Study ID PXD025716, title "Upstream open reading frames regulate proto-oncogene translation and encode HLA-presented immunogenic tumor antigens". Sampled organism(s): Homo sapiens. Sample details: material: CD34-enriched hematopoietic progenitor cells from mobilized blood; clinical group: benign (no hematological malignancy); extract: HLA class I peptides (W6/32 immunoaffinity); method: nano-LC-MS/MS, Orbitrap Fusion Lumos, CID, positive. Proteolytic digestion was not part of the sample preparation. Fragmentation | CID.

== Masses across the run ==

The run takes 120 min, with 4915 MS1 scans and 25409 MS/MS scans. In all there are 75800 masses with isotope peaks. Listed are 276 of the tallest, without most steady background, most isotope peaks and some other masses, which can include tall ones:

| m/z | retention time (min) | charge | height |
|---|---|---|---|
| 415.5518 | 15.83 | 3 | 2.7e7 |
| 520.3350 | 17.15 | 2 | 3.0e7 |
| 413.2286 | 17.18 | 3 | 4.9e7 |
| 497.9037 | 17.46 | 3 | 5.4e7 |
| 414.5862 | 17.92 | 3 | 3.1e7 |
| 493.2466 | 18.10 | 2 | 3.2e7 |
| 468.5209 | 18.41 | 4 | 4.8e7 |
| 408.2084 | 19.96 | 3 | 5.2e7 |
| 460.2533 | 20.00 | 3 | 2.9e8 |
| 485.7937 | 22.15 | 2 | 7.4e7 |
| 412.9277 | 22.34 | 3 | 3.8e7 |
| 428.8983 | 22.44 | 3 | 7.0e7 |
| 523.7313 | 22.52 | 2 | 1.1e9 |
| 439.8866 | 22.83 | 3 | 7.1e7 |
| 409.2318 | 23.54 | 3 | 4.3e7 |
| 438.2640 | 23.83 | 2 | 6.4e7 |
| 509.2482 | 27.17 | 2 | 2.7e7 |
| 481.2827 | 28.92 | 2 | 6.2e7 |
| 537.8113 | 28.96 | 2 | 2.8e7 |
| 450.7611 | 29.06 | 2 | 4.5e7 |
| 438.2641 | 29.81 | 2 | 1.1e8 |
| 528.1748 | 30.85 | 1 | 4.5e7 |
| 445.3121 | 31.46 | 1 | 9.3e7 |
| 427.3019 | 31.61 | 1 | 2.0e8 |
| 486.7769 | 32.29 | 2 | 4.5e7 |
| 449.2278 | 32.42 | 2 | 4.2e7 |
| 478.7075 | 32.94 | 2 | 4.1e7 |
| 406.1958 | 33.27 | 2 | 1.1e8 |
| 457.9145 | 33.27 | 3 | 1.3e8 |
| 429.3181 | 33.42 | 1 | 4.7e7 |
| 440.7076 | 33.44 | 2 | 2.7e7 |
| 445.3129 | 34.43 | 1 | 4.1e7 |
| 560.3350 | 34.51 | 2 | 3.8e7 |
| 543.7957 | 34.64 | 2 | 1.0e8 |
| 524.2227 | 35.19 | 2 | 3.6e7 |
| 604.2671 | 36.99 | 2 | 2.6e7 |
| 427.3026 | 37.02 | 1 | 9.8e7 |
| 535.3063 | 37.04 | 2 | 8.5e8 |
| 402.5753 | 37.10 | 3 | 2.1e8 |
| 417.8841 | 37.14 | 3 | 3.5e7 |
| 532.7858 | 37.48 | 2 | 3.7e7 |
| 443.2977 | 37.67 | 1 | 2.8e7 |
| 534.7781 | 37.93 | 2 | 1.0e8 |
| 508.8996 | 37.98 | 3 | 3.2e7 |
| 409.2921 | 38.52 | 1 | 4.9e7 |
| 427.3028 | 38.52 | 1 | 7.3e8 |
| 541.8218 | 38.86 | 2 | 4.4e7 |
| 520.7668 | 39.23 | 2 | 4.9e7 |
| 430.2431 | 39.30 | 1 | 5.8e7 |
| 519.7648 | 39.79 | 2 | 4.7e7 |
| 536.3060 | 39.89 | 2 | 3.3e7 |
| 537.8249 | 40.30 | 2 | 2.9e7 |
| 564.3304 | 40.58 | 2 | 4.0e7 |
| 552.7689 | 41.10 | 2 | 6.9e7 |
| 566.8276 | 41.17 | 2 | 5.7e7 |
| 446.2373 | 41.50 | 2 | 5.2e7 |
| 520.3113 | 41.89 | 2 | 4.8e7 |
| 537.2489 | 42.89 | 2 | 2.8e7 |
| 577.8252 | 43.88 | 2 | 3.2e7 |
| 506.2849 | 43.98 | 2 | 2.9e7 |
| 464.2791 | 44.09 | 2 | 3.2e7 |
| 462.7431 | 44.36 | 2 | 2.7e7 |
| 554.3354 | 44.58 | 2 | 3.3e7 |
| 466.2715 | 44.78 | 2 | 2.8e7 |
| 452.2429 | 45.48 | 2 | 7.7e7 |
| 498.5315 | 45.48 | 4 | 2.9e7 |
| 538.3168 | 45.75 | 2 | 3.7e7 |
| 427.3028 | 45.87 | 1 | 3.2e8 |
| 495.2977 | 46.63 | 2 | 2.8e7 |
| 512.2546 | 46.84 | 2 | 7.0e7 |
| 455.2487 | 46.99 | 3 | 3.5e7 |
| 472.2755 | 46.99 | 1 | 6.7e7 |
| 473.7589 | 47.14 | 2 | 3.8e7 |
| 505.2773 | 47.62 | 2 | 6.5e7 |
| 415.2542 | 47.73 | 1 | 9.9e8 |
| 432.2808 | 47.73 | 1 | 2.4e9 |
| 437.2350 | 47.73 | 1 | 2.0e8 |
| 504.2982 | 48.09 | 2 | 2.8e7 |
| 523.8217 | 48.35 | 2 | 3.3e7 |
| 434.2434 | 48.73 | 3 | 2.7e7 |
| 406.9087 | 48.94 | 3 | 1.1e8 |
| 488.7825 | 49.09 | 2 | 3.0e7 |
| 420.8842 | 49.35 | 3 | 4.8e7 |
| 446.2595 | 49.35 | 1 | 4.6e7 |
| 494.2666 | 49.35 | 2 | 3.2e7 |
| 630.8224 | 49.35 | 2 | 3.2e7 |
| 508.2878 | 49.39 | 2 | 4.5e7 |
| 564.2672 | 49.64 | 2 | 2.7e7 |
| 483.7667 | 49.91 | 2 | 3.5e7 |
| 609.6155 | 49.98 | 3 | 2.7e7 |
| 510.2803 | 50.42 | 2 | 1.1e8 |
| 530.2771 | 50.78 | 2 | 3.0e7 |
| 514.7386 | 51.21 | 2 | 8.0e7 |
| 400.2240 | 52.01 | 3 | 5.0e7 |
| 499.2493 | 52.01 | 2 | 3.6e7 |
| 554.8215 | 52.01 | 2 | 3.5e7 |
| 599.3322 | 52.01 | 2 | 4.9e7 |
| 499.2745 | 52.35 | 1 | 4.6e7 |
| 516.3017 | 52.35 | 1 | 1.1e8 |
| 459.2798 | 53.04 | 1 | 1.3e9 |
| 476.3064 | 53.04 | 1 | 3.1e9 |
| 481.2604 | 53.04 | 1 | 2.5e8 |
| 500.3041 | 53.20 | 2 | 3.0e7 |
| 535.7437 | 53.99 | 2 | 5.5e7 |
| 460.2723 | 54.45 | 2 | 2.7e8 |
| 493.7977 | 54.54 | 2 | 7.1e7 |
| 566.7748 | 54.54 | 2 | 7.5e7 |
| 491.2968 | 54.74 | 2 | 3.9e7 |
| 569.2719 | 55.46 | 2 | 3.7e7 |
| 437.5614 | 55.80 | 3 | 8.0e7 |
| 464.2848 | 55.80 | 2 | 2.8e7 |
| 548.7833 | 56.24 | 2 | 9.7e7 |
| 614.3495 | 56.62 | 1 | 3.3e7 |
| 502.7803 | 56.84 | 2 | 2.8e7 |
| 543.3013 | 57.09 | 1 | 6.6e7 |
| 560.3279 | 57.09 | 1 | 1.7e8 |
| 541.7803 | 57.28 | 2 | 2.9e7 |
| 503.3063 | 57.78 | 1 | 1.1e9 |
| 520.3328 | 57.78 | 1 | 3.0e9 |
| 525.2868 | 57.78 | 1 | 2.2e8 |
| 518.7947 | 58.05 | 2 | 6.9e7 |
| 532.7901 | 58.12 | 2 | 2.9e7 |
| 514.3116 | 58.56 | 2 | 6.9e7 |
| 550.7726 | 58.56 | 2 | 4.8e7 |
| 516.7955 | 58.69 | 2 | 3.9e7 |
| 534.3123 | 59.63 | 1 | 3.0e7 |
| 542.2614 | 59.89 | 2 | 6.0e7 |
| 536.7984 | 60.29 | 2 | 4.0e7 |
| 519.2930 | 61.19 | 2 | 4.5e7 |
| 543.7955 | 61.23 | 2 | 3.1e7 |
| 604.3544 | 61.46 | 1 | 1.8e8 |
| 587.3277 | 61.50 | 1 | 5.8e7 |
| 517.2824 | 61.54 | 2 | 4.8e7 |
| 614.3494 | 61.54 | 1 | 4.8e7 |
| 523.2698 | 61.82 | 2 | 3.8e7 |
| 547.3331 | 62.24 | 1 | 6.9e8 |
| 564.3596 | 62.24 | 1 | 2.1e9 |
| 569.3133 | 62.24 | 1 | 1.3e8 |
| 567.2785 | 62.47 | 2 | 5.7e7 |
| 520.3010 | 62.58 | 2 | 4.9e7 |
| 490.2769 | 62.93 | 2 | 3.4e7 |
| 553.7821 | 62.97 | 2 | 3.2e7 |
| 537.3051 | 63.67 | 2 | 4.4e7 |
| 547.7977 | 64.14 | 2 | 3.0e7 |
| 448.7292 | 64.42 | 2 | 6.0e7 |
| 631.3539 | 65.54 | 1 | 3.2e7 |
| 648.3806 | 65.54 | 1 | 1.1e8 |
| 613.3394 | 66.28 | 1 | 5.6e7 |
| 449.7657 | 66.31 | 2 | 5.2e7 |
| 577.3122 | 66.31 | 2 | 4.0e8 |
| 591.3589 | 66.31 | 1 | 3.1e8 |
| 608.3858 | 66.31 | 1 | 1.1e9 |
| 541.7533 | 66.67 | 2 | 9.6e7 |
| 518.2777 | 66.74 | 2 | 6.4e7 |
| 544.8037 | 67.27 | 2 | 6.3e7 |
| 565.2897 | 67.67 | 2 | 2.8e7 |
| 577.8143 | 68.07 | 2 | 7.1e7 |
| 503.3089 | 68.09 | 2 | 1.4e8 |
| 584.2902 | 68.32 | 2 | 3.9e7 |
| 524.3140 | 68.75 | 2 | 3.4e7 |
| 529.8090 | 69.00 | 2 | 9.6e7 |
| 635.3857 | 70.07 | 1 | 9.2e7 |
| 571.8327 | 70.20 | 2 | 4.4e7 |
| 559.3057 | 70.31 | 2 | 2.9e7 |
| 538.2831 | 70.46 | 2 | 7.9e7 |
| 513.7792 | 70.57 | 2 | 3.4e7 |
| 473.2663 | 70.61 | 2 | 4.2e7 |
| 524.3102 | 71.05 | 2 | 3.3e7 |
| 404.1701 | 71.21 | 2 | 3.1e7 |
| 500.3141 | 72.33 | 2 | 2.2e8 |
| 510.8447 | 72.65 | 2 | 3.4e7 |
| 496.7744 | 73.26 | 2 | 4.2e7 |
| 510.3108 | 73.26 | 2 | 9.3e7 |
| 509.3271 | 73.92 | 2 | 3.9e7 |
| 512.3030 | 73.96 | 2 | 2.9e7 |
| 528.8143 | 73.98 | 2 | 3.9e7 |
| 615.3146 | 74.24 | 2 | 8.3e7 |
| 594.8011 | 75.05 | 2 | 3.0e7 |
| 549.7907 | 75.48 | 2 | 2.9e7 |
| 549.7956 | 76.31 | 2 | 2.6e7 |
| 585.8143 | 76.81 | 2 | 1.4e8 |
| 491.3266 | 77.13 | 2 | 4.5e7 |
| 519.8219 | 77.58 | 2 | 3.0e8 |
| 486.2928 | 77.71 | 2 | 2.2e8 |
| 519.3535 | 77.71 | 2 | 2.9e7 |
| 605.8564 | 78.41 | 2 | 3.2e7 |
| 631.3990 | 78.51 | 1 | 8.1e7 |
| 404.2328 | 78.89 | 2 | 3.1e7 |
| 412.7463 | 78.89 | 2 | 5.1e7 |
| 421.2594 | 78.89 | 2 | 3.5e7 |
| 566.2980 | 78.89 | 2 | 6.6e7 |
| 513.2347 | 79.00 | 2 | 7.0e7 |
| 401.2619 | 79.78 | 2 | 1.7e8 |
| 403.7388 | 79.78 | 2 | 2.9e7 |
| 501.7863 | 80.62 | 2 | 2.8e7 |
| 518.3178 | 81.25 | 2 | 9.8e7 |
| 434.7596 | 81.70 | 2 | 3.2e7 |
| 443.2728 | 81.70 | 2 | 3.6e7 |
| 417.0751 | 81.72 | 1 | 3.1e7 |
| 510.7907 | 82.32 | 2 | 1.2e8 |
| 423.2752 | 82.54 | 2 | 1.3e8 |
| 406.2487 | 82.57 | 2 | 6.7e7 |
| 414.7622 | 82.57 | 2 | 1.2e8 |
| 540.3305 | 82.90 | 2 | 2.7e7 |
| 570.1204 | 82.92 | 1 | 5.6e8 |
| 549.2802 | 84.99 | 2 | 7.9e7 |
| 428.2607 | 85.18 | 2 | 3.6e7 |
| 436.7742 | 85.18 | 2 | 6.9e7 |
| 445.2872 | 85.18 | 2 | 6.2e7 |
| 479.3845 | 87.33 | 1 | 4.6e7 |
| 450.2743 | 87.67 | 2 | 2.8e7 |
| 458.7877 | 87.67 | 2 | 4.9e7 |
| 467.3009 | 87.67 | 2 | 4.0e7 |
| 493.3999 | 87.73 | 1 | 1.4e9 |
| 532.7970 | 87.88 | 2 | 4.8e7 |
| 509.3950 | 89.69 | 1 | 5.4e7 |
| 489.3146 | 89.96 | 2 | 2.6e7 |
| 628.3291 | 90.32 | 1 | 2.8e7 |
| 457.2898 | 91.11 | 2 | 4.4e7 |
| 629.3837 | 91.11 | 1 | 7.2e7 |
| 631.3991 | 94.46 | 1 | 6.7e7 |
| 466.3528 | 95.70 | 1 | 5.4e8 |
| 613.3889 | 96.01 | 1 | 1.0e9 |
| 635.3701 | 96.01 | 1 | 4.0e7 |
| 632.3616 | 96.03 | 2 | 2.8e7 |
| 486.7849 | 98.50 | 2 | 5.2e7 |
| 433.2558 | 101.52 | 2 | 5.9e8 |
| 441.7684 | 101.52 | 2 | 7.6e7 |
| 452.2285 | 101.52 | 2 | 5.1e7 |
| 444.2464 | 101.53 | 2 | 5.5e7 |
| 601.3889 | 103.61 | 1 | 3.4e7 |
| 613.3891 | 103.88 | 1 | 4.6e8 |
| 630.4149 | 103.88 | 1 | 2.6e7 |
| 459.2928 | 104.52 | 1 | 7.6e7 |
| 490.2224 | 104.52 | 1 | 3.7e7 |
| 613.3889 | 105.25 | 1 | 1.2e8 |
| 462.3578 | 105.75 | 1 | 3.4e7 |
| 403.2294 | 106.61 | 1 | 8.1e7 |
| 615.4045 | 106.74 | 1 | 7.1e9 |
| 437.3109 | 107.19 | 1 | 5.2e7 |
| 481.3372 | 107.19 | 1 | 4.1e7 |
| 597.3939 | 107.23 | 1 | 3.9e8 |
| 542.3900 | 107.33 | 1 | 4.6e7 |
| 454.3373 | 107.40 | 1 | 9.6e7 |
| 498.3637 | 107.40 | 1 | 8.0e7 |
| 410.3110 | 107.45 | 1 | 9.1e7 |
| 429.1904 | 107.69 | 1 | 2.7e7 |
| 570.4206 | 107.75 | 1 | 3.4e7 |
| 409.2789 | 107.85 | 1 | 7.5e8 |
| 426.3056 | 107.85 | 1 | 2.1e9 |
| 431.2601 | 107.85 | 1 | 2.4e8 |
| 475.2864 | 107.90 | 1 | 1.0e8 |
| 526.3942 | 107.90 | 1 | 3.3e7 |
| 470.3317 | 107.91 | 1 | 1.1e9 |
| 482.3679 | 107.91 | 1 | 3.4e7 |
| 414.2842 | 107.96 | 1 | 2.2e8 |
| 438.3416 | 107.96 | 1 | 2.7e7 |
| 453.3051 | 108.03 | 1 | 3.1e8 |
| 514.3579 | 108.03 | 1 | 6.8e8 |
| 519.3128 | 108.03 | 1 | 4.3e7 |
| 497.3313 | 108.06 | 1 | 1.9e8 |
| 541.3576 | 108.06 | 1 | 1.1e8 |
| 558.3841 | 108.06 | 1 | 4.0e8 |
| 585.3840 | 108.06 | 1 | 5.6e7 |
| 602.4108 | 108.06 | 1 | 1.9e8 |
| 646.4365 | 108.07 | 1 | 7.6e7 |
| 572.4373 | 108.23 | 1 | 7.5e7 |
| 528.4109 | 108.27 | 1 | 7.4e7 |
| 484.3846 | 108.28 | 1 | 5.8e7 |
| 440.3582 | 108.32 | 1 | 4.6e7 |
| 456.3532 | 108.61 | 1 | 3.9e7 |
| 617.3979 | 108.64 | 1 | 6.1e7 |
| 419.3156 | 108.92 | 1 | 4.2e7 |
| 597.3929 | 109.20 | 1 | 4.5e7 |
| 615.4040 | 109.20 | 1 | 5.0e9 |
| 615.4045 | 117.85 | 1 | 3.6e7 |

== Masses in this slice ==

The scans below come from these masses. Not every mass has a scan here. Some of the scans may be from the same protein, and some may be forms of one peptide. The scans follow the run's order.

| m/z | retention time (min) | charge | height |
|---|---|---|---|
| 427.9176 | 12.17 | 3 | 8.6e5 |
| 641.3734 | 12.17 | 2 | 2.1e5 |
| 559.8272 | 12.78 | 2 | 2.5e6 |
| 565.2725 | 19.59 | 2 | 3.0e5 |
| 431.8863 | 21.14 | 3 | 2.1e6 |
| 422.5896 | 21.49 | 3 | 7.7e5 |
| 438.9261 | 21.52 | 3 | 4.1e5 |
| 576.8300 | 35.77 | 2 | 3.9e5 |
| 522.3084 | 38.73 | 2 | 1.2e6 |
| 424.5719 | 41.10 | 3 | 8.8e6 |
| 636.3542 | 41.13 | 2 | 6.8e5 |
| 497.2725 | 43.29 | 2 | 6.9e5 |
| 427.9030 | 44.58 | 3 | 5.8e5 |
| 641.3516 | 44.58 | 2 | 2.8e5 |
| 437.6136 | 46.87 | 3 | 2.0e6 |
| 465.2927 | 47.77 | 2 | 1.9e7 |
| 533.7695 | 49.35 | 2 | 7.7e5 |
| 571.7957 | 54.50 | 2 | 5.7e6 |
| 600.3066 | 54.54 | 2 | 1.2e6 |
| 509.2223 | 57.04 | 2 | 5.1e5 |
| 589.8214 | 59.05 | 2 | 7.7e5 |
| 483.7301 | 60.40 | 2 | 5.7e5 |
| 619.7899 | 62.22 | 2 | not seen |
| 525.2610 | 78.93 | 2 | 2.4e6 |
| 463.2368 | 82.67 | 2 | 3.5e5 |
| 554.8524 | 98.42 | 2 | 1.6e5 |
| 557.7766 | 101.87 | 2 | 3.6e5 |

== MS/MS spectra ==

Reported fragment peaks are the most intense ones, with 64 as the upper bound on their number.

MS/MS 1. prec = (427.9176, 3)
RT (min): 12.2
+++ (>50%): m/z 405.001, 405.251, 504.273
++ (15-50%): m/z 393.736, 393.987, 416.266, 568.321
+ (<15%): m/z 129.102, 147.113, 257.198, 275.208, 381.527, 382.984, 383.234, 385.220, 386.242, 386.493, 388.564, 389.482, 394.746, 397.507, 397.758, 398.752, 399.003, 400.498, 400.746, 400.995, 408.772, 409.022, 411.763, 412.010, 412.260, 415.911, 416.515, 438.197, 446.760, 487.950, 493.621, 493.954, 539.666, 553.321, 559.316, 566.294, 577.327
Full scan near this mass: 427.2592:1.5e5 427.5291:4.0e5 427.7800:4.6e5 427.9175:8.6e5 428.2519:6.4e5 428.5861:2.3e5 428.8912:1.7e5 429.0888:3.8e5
Sequence: RRSAVPPGADKK, probability 0.90
Fragment annotation: 129.102 is y1-H2O+, 147.113 is y1+, 257.198 is y2-H2O+, 275.208 is y2+, 438.197 is int. PPGAD, 446.760 is b9++, 504.273 is b10++, 553.321 is b5-NH3+, 559.316 is b11-H2O++, 566.294 is int. PPGADK, 568.321 is b11++

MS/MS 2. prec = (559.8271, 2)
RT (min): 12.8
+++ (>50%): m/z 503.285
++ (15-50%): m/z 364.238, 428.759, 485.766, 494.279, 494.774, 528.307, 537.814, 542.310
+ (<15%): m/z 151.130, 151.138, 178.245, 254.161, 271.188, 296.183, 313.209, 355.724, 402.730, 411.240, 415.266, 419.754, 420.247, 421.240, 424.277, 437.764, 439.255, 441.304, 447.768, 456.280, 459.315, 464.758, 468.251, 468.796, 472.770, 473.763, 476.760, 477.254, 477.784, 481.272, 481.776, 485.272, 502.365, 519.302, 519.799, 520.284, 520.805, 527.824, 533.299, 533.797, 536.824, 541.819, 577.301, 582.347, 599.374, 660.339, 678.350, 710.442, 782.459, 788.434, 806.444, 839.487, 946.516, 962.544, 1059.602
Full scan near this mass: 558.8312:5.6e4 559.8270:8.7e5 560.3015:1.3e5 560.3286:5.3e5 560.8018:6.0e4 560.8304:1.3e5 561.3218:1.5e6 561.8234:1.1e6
Sequence: RRKTGKEML, probability 0.99
Fragment annotation: 296.183 is b2-NH3+, 313.209 is b2+, 355.724 is b6-NH3++, 364.238 is b6++, 415.266 is int. KTGK, 419.754 is b7-H2O++, 420.247 is b7-NH3++, 424.277 is b3-NH3+, 428.759 is b7++, 441.304 is b3+, 472.770 is y8-H2O++, 481.776 is y8++, 485.272 is b8-H2O++, 485.766 is b8-NH3++, 494.279 is b8++, 520.284 is y4+, 577.301 is y5+, 582.347 is b5-NH3+, 599.374 is b5+, 660.339 is y6-H2O+, 678.350 is y6+, 710.442 is b6-NH3+, 788.434 is y7-H2O+, 806.444 is y7+, 839.487 is b7-NH3+, 962.544 is y8+

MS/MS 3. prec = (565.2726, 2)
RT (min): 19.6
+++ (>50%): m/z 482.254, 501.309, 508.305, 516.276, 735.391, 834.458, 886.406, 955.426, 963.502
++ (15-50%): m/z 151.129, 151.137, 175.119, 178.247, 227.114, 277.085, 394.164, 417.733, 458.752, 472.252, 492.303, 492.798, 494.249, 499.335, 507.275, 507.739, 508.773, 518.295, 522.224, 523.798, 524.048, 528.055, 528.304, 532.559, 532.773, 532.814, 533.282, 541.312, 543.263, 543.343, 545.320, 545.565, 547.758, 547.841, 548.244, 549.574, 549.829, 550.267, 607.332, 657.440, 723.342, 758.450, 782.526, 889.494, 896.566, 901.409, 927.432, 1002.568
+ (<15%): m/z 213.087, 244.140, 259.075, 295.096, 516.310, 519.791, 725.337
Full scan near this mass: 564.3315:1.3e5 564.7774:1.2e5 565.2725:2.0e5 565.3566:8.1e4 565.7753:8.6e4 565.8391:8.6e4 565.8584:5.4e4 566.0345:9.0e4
Sequence: SRYGFNTER, probability 0.90
Fragment annotation: 175.119 is y1+, 227.114 is b2-NH3+, 244.140 is b2+, 723.342 is y6+, 725.337 is b6+, 886.406 is y7+, 927.432 is a8+, 955.426 is b8+
Probably mixed in: ARHELQVEM(ox), 2+, precursor 564.78. Ions: 295.096 is y2+, 394.164 is y3+, 494.249 is b4+, 522.224 is y4+, 607.332 is b5+, 735.391 is b6+, 834.458 is b7+, 901.409 is y7+, 963.502 is b8+

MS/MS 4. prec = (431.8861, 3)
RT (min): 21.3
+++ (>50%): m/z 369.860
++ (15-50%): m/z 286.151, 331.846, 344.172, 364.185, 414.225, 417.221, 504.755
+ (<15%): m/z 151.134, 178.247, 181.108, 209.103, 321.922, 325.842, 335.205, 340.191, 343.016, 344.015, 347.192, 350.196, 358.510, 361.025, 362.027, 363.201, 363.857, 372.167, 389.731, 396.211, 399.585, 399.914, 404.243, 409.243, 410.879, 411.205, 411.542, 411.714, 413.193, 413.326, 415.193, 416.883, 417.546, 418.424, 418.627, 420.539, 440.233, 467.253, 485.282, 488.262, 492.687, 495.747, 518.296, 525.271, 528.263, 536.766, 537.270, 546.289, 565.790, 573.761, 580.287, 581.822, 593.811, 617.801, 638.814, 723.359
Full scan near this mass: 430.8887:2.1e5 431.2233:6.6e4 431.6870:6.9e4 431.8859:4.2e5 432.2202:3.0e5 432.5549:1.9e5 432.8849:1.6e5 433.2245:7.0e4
Sequence: REERTFRNW, probability 0.90
Fragment annotation: 286.151 is b2+, 415.193 is b3+, 440.233 is y6++, 488.262 is b7++, 495.747 is y7-H2O++, 504.755 is y7++, 536.766 is b8-NH3++, 537.270 is b8-NH3++ isotope, 723.359 is y5+

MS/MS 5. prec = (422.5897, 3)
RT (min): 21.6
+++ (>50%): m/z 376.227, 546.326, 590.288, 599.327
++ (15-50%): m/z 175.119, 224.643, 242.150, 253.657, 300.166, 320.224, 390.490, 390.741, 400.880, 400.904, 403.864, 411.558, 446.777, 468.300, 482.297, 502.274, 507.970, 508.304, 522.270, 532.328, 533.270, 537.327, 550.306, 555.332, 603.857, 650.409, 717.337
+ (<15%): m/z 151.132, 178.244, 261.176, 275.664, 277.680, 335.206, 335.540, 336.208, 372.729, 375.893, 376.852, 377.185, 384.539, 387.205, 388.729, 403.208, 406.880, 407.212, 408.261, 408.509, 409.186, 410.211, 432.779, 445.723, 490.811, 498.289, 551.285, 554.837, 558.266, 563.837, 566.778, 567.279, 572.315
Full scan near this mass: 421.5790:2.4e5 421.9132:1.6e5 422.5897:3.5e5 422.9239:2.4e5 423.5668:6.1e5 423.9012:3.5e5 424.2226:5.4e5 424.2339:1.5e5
Sequence: RRLQLPGAAQR, probability 0.99
Fragment annotation: 175.119 is y1+, 277.680 is b4++, 300.166 is y6++, 446.777 is b8++, 482.297 is b9++, 502.274 is y5+, 537.327 is b4-NH3+, 546.326 is b10++, 555.332 is y10++, 599.327 is y6+, 650.409 is b5-NH3+

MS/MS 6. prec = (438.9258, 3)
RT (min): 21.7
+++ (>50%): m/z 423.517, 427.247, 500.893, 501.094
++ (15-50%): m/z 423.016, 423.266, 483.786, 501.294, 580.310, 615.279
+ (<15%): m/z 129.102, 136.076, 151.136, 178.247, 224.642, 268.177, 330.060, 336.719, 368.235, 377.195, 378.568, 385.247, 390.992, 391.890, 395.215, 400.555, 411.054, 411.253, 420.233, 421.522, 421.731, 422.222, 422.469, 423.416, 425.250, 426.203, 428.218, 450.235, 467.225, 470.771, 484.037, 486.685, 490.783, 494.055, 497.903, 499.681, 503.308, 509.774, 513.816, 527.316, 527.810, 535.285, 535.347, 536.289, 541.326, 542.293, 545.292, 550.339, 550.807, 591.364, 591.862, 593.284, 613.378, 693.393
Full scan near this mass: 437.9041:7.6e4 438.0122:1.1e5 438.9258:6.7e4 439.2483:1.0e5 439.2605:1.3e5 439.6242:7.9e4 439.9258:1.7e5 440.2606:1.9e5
Sequence: KRIHSLLERY, probability 0.90
Fragment annotation: 136.076 is imm(Y), 268.177 is b4++, 368.235 is b6++, 467.225 is y3+, 535.347 is b4+, 580.310 is y4+, 693.393 is y5+

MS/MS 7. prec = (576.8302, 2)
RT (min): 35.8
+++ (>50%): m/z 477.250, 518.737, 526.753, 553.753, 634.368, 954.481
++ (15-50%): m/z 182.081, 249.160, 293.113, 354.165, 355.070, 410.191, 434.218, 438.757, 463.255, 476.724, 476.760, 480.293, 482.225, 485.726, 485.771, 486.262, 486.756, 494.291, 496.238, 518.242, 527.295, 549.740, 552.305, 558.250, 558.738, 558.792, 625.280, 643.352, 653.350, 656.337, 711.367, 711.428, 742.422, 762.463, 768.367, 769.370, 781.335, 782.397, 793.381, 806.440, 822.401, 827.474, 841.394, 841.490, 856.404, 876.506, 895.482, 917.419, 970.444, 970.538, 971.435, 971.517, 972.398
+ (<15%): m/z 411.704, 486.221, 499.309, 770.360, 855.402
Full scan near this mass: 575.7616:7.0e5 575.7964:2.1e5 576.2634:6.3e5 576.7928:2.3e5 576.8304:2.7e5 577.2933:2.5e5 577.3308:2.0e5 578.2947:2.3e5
Sequence: YLNKARQLF, probability 0.90
Fragment annotation: 249.160 is a2+, 438.757 is y7++, 494.291 is b8++, 634.368 is y5+, 762.463 is y6+, 876.506 is y7+

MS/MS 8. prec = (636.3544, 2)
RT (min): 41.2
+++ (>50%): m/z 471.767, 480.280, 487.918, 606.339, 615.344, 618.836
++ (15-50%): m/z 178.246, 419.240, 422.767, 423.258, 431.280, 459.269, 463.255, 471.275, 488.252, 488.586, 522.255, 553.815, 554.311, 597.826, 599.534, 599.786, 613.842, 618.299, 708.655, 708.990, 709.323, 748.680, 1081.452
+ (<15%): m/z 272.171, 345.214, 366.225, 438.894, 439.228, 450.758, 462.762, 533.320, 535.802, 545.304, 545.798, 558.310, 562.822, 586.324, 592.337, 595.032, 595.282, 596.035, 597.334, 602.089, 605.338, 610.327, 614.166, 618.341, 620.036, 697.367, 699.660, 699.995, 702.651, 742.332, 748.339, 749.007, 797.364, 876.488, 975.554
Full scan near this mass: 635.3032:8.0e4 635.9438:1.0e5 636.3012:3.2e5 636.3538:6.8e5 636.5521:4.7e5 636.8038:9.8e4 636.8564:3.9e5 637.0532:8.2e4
Sequence: RYVRRLDFF, probability 0.99
Fragment annotation: 366.225 is b5++, 419.240 is b3+, 422.767 is b6++, 471.275 is b7-H2O++, 471.767 is b7-NH3++, 480.280 is b7++, 545.304 is b8-NH3++, 553.815 is b8++, 697.367 is y5+

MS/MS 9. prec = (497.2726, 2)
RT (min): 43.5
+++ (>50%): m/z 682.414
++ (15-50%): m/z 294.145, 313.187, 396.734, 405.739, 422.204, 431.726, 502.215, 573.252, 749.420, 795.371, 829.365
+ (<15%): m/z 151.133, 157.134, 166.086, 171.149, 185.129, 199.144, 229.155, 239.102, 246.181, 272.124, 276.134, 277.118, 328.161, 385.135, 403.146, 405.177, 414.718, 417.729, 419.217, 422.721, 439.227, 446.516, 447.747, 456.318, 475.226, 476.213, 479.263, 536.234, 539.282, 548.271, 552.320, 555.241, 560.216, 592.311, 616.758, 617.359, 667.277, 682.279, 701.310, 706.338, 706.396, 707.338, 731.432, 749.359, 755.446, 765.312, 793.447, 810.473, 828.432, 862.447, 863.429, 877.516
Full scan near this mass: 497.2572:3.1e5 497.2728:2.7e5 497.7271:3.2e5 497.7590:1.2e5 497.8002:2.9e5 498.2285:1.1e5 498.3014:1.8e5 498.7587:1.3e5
Sequence: no reliable match
Several fragments fit a peptide of similar m/z: SEADVAQQF, 2+, precursor 497.73. Ions: 166.086 is y1+, 294.145 is y2+, 403.146 is b4+, 422.204 is y3+, 502.215 is b5+, 573.252 is b6+, 592.311 is y5+, 701.310 is b7+, 707.338 is y6+, 829.365 is b8+

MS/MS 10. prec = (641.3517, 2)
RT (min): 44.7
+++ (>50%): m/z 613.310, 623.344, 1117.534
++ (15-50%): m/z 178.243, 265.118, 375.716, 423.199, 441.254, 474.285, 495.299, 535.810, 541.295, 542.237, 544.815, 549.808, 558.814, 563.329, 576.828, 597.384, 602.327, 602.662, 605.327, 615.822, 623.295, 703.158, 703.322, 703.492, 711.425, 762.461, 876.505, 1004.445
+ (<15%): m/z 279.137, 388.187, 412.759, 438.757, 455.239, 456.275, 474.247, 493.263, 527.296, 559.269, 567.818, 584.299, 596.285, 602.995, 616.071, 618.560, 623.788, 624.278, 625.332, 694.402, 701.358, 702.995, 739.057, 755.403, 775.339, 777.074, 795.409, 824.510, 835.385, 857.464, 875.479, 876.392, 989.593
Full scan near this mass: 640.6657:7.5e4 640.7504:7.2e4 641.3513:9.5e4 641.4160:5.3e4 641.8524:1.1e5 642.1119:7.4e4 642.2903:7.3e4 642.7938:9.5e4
Compared with scan 7, the neutral mass is about 129.04 Da heavier. Recurring here: that scan's y6+, y7+ and y7++. Shifted by that mass, divided by the ion's charge: that scan's b8++ to 558.814 (b9++ here).
Sequence: EYLNKARQLF, probability 0.99
Fragment annotation: 265.118 is a2+, 388.187 is b3-H2O+, 438.757 is y7++, 493.263 is b8-H2O++, 495.299 is y8++, 549.808 is b9-H2O++, 558.814 is b9++, 563.329 is y4+, 576.828 is y9++, 701.358 is b6-H2O+, 762.461 is y6+, 857.464 is b7-H2O+, 875.479 is b7+, 876.505 is y7+, 989.593 is y8+

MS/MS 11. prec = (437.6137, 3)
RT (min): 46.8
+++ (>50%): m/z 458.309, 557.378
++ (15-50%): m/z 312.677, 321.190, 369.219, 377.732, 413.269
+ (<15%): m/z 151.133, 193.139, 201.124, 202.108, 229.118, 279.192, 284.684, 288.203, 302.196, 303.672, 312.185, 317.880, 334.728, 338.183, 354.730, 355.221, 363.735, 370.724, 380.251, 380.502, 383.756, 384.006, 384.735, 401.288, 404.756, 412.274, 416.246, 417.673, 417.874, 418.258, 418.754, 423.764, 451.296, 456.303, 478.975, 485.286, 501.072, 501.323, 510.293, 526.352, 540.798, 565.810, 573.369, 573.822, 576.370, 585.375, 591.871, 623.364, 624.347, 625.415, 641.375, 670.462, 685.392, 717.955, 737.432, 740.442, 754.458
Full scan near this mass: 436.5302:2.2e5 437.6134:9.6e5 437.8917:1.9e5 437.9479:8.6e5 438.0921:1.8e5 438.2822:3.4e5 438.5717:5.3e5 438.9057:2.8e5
Sequence: KRIQDIVGILR, probability 0.99
Fragment annotation: 201.124 is int. DI-CO, 229.118 is int. DI, 279.192 is y5++, 288.203 is y2+, 312.185 is b5-H2O++, 312.677 is b5-NH3++, 321.190 is b5++, 369.219 is b6-NH3++, 377.732 is b6++, 384.735 is y7-NH3++, 401.288 is y3+, 418.258 is b7-H2O++, 418.754 is b7-NH3++, 458.309 is y4+, 526.352 is b4+, 557.378 is y5+, 591.871 is y10++, 623.364 is b5-H2O+, 624.347 is b5-NH3+, 641.375 is b5+, 670.462 is y6+, 737.432 is b6-NH3+, 754.458 is b6+

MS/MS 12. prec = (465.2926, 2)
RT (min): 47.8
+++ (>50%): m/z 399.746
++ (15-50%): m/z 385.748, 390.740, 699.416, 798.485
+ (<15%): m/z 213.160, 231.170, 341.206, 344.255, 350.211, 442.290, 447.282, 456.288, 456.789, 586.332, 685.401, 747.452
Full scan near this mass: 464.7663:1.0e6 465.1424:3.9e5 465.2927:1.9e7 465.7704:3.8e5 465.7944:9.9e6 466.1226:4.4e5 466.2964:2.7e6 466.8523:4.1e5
Sequence: GRTGTIIVI, probability 0.90
Fragment annotation: 213.160 is y2-H2O+, 231.170 is y2+, 341.206 is b7-H2O++, 344.255 is y3+, 350.211 is b7++, 390.740 is b8-H2O++, 399.746 is b8++, 456.288 is precursor-H2O++, 456.789 is precursor-H2O++ isotope, 586.332 is b6+, 699.416 is b7+, 798.485 is b8+

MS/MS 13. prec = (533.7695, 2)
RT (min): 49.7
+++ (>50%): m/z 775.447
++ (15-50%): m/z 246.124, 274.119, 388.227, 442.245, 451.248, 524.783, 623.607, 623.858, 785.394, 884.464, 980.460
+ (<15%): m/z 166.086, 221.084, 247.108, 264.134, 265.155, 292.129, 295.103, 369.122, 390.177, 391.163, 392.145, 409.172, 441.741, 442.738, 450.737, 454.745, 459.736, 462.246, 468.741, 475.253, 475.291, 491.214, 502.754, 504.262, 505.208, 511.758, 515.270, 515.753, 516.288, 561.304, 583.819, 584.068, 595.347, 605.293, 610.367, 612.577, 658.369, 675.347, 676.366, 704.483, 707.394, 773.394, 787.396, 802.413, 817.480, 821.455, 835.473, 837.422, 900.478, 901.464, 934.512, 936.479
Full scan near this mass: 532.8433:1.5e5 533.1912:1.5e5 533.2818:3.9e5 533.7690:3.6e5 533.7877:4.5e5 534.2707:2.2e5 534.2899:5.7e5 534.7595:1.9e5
Sequence: GRTFPVDQF, probability 0.90
Fragment annotation: 166.086 is y1+, 391.163 is y3-H2O+, 392.145 is y3-NH3+, 409.172 is y3+, 462.246 is b4+, 491.214 is y4-NH3+, 605.293 is y5+, 658.369 is b6+, 773.394 is b7+

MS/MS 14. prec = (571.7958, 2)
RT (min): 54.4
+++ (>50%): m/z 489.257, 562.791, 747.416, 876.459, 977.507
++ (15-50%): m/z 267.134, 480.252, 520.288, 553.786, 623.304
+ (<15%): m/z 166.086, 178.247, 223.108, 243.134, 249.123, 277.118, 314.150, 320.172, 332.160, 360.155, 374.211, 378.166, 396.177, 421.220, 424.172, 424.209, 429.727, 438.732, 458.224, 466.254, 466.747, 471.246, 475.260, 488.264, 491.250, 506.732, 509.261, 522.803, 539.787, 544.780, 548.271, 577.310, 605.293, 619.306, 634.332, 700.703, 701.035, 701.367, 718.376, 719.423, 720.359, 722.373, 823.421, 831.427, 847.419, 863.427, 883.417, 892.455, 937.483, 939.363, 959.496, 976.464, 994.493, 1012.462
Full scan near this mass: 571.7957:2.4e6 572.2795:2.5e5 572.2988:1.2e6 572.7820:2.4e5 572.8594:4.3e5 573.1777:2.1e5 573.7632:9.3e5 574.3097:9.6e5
Sequence: RYTVGGLETF, probability 0.99
Fragment annotation: 166.086 is y1+, 243.134 is int. LE, 249.123 is y2-H2O+, 267.134 is y2+, 320.172 is b2+, 374.211 is b7++, 378.166 is y3-H2O+, 396.177 is y3+, 421.220 is b3+, 429.727 is b8-H2O++, 438.732 is b8++, 480.252 is b9-H2O++, 489.257 is b9++, 491.250 is y4-H2O+, 509.261 is y4+, 520.288 is b4+, 548.271 is y5-H2O+, 562.791 is precursor-H2O++, 577.310 is b5+, 605.293 is y6-H2O+, 623.304 is y6+, 634.332 is b6+, 719.423 is a7+, 722.373 is y7+, 747.416 is b7+, 823.421 is y8+, 876.459 is b8+, 959.496 is b9-H2O+, 977.507 is b9+

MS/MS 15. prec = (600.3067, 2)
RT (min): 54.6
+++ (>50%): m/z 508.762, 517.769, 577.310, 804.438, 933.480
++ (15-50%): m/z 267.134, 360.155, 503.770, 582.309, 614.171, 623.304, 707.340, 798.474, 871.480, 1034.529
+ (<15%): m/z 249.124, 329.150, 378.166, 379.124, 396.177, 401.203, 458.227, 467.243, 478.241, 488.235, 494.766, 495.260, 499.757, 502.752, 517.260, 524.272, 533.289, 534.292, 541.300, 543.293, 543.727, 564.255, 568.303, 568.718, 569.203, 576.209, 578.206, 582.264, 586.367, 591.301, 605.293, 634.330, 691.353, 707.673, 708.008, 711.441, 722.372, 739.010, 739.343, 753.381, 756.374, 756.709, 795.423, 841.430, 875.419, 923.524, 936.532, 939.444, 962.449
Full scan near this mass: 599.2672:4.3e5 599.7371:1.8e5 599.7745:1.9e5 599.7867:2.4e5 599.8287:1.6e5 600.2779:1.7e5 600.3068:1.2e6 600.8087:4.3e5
Relative to scan 14, the neutral mass is about 57.02 Da heavier. Shared peaks include that scan's y2+, y3+, y6+ and y7+. Moved by the same mass: that scan's b3+ to 478.241 (b4+ here), b4+ to 577.310 (b5+ here), b5+ to 634.330 (b6+ here), b6+ to 691.353 (b7+ here), b7+ to 804.438 (b8+ here).
Sequence: GRYTVGGLETF, probability 0.99
Fragment annotation: 249.124 is y2-H2O+, 267.134 is y2+, 378.166 is y3-H2O+, 396.177 is y3+, 401.203 is int. GLET, 467.243 is b9++, 478.241 is b4+, 508.762 is b10-H2O++, 517.769 is b10++, 577.310 is b5+, 591.301 is precursor-H2O++, 605.293 is y6-H2O+, 623.304 is y6+, 634.330 is b6+, 691.353 is b7+, 722.372 is y7+, 804.438 is b8+, 933.480 is b9+, 1034.529 is b10+

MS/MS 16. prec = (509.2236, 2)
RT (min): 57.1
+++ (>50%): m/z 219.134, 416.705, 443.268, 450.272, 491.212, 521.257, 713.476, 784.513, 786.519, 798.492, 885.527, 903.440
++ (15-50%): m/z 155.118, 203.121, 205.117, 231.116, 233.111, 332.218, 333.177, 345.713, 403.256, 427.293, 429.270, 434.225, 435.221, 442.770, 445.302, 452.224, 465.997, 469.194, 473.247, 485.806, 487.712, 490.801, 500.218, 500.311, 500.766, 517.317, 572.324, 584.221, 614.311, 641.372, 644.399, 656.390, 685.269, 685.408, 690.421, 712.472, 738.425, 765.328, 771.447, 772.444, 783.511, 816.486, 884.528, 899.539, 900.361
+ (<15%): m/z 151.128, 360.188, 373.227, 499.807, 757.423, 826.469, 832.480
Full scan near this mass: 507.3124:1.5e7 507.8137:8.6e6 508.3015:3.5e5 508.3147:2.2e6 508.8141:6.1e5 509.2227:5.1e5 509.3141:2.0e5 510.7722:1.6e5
Sequence: FSMMSTNTV, probability 0.90
Fragment annotation: 219.134 is y2+, 333.177 is y3+, 434.225 is y4+, 500.218 is precursor-H2O++, 521.257 is y5+, 584.221 is b5+, 685.269 is b6+, 765.328 is y7-H2O+, 900.361 is b8+

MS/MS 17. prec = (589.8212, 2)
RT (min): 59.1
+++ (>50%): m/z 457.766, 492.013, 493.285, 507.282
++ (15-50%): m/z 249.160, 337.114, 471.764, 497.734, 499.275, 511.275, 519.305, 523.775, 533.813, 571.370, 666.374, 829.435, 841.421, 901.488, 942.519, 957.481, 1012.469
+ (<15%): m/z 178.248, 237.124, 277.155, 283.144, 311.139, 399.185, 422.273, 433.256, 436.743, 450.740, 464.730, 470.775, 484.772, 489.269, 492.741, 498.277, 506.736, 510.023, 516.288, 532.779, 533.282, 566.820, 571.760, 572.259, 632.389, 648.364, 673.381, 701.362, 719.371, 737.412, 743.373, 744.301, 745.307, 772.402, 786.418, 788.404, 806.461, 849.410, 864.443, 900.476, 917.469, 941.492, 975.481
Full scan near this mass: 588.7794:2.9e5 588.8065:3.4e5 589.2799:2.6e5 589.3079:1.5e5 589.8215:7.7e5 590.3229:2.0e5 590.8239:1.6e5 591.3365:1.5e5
Sequence: ARYKFYLAF, probability 0.99
Fragment annotation: 237.124 is y2+, 471.764 is b7++, 498.277 is b8-H2O++, 507.282 is b8++, 519.305 is b4+, 648.364 is b5-H2O+, 666.374 is b5+, 829.435 is b6+, 942.519 is b7+

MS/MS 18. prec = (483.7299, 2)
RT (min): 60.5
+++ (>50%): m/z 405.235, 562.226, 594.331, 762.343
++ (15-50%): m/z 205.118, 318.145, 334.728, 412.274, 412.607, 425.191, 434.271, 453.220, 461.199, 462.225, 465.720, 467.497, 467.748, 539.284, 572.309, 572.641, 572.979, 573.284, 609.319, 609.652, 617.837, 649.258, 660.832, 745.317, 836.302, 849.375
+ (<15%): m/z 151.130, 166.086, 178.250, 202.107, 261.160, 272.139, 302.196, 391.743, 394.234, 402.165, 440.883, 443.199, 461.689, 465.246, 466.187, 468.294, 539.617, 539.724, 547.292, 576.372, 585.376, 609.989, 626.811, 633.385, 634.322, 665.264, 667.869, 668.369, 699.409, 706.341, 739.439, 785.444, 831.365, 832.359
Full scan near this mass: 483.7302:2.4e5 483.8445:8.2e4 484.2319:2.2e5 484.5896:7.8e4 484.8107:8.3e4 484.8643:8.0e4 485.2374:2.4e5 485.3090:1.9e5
Sequence: NQGDFSLSV, probability 0.99
Fragment annotation: 205.118 is y2+, 405.235 is y4+, 562.226 is b5+, 649.258 is b6+, 706.341 is y7-H2O+, 745.317 is b7-NH3+, 762.343 is b7+, 831.365 is b8-H2O+, 849.375 is b8+

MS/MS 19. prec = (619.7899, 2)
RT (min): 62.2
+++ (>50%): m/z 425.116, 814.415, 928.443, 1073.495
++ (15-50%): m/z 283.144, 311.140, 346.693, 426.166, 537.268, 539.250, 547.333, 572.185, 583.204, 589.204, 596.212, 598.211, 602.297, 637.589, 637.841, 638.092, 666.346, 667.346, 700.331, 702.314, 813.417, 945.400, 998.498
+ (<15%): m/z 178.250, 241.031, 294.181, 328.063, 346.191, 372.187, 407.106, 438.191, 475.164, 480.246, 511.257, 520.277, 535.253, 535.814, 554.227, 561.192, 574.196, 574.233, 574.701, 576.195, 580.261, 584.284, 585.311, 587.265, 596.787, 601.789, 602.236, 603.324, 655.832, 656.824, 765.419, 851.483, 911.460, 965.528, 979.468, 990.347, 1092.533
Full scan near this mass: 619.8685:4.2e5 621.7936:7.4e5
Sequence: FYDLYGGEKF, probability 0.99
Fragment annotation: 283.144 is a2+, 294.181 is y2+, 311.140 is b2+, 372.187 is int. GGEK, 426.166 is b3+, 480.246 is y4+, 511.257 is a4+, 537.268 is y5+, 539.250 is b4+, 700.331 is y6+, 702.314 is b5+, 813.417 is y7+, 928.443 is y8+, 945.400 is b8+, 1073.495 is b9+

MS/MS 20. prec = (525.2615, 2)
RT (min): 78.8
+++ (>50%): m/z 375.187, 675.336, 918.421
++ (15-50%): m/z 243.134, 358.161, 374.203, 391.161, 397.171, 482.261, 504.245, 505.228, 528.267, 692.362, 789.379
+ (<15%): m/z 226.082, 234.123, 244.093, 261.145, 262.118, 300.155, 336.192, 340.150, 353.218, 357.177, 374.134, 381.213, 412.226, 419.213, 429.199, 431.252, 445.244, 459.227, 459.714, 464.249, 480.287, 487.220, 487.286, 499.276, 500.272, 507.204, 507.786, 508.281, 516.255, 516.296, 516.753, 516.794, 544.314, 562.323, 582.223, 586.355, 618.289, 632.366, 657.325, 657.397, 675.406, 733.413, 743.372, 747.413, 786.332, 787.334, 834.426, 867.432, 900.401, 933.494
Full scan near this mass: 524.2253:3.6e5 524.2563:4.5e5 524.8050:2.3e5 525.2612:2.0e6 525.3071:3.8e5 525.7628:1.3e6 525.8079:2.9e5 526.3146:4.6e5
Sequence: EEVGLFNEL, probability 0.99
Fragment annotation: 226.082 is int. NE-H2O, 234.123 is int. FN-CO, 243.134 is y2-H2O+, 244.093 is int. NE, 261.145 is y2+, 262.118 is int. FN, 340.150 is b3-H2O+, 357.177 is y3-H2O+, 358.161 is b3+, 375.187 is y3+, 391.161 is int. FNE, 397.171 is b4-H2O+, 500.272 is a5+, 504.245 is y4-H2O+, 505.228 is y4-NH3+, 516.255 is precursor-H2O++, 516.753 is precursor-NH3++, 528.267 is b5+, 657.325 is b6-H2O+, 675.336 is b6+, 692.362 is y6+, 789.379 is b7+, 918.421 is b8+

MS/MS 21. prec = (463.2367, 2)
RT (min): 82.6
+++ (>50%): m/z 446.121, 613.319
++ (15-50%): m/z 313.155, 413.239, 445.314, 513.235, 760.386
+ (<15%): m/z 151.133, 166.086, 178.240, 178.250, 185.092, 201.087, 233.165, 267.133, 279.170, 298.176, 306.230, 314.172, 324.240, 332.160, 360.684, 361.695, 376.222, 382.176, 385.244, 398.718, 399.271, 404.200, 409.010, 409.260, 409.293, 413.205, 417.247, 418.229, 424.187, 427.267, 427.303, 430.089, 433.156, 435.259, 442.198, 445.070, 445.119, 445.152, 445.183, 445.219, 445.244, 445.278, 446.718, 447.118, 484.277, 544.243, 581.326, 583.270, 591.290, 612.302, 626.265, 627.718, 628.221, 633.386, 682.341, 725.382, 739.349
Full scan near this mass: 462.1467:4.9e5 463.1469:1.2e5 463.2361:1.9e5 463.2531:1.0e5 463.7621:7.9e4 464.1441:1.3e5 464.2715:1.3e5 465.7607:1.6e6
Sequence: AEIVAEFF, probability 0.99
Fragment annotation: 166.086 is y1+, 201.087 is b2+, 313.155 is y2+, 314.172 is b3+, 385.244 is a4+, 413.239 is b4+, 424.187 is y3-H2O+, 442.198 is y3+, 484.277 is b5+, 513.235 is y4+, 612.302 is y5+, 613.319 is b6+, 725.382 is y6+, 760.386 is b7+

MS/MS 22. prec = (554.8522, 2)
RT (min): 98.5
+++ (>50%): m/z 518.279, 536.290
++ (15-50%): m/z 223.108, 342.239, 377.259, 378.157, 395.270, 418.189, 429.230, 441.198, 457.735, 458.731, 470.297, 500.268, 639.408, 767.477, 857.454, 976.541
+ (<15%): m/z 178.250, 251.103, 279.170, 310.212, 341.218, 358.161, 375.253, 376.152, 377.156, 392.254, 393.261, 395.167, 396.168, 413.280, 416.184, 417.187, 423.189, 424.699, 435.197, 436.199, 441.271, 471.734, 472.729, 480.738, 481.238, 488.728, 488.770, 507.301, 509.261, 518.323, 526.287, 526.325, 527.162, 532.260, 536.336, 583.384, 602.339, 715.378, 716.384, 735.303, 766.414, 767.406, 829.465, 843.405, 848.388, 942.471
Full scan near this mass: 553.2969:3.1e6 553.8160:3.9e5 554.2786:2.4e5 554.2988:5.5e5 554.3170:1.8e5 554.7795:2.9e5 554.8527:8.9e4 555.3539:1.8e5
Sequence: ALIEVLQPLI, probability 0.90
Fragment annotation: 342.239 is y3+, 470.297 is y4+, 526.325 is b5+, 583.384 is y5+, 639.408 is b6+
Probably mixed in: ILNPYNLFL, 2+, precursor 553.82. Ions: 279.170 is y2+, 341.218 is b3+, 392.254 is y3+, 715.378 is b6+, 766.414 is y6+

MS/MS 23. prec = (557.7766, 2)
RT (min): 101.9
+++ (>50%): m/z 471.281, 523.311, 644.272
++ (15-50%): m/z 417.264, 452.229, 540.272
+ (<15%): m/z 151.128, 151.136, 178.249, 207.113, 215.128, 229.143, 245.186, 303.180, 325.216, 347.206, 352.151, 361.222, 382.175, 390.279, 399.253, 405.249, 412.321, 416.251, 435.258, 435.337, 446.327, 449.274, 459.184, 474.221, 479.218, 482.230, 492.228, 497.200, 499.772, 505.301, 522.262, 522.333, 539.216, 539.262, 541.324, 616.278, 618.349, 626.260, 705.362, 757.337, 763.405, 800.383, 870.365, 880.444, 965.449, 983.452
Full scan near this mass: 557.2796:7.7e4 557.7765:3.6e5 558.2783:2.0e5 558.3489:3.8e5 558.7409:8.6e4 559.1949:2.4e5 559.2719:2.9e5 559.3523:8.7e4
Sequence: AYFDFPELL, probability 0.99
Fragment annotation: 207.113 is a2+, 245.186 is y2+, 382.175 is b3+, 471.281 is y4+, 497.200 is b4+, 616.278 is a5+, 618.349 is y5+, 626.260 is b5-H2O+, 644.272 is b5+, 870.365 is b7+, 880.444 is y7+, 983.452 is b8+

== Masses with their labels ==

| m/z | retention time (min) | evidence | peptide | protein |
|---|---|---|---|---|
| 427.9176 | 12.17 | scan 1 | RRSAVPPGADKK | RPS10 |
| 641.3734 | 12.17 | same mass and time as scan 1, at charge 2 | RRSAVPPGADKK | RPS10 |
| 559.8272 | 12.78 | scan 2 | RRKTGKEML | UBXN4 |
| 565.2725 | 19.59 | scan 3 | SRYGFNTER | DHX57 |
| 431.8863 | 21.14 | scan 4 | REERTFRNW | LCP1 (or a close relative) |
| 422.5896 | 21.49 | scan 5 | RRLQLPGAAQR | KBTBD11 |
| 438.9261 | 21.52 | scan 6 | KRIHSLLERY | DDX60L |
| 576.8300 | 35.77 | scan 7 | YLNKARQLF | NUB1 |
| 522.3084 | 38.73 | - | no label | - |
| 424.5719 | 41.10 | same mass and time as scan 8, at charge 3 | RYVRRLDFF | CSNK1G1 (or a close relative) |
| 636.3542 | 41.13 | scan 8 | RYVRRLDFF | CSNK1G1 (or a close relative) |
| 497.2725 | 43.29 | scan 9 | no label | - |
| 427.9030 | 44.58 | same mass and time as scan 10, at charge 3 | EYLNKARQLF | NUB1 |
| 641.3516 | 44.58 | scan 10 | EYLNKARQLF | NUB1 |
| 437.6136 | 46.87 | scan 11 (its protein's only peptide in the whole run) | KRIQDIVGILR | NOP2 (rests on one peptide) |
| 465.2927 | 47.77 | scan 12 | GRTGTIIVI | PTPN6 |
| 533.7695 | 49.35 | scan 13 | GRTFPVDQF | DHX57 |
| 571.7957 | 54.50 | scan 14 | RYTVGGLETF | PTPN6 |
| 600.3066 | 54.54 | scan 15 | GRYTVGGLETF | PTPN6 |
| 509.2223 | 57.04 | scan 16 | FSMMSTNTV | CLINT1 |
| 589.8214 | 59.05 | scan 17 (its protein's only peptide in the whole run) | ARYKFYLAF | FUT4 (rests on one peptide) |
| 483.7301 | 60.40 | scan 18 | NQGDFSLSV | PTPN6 |
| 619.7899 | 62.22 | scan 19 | FYDLYGGEKF | PTPN6 |
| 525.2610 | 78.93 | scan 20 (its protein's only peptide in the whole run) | EEVGLFNEL | ATF2 (or a close relative) (rests on one peptide) |
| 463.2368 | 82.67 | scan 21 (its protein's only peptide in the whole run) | AEIVAEFF | MAD2L1 (rests on one peptide) |
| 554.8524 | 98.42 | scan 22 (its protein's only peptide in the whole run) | ALIEVLQPLI | WARS1 (rests on one peptide) |
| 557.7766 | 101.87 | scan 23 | AYFDFPELL | DDX60L |

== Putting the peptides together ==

- Scans 3 and 13: 2 peptides of Putative ATP-dependent RNA helicase DHX57 (DHX57, Q6P158). These scans cover residues 190-198 and 722-730 of its 1386 residues.
- Scans 6 and 23: 2 peptides of Probable ATP-dependent RNA helicase DDX60-like (DDX60L, Q5H9U9). These scans cover residues 93-101 and 658-667 of its 1706 residues.
- Scans 7 and 10: 2 peptides of NEDD8 ultimate buster 1 (NUB1, Q9Y5A7). These scans cover residues 361-370 of its 615 residues.
- Scans 12, 14, 15, 18 and 19: 5 peptides of Tyrosine-protein phosphatase non-receptor type 6 (PTPN6, P29350). These scans cover residues 35-43, 60-69, 174-184 and 458-466 of its 595 residues.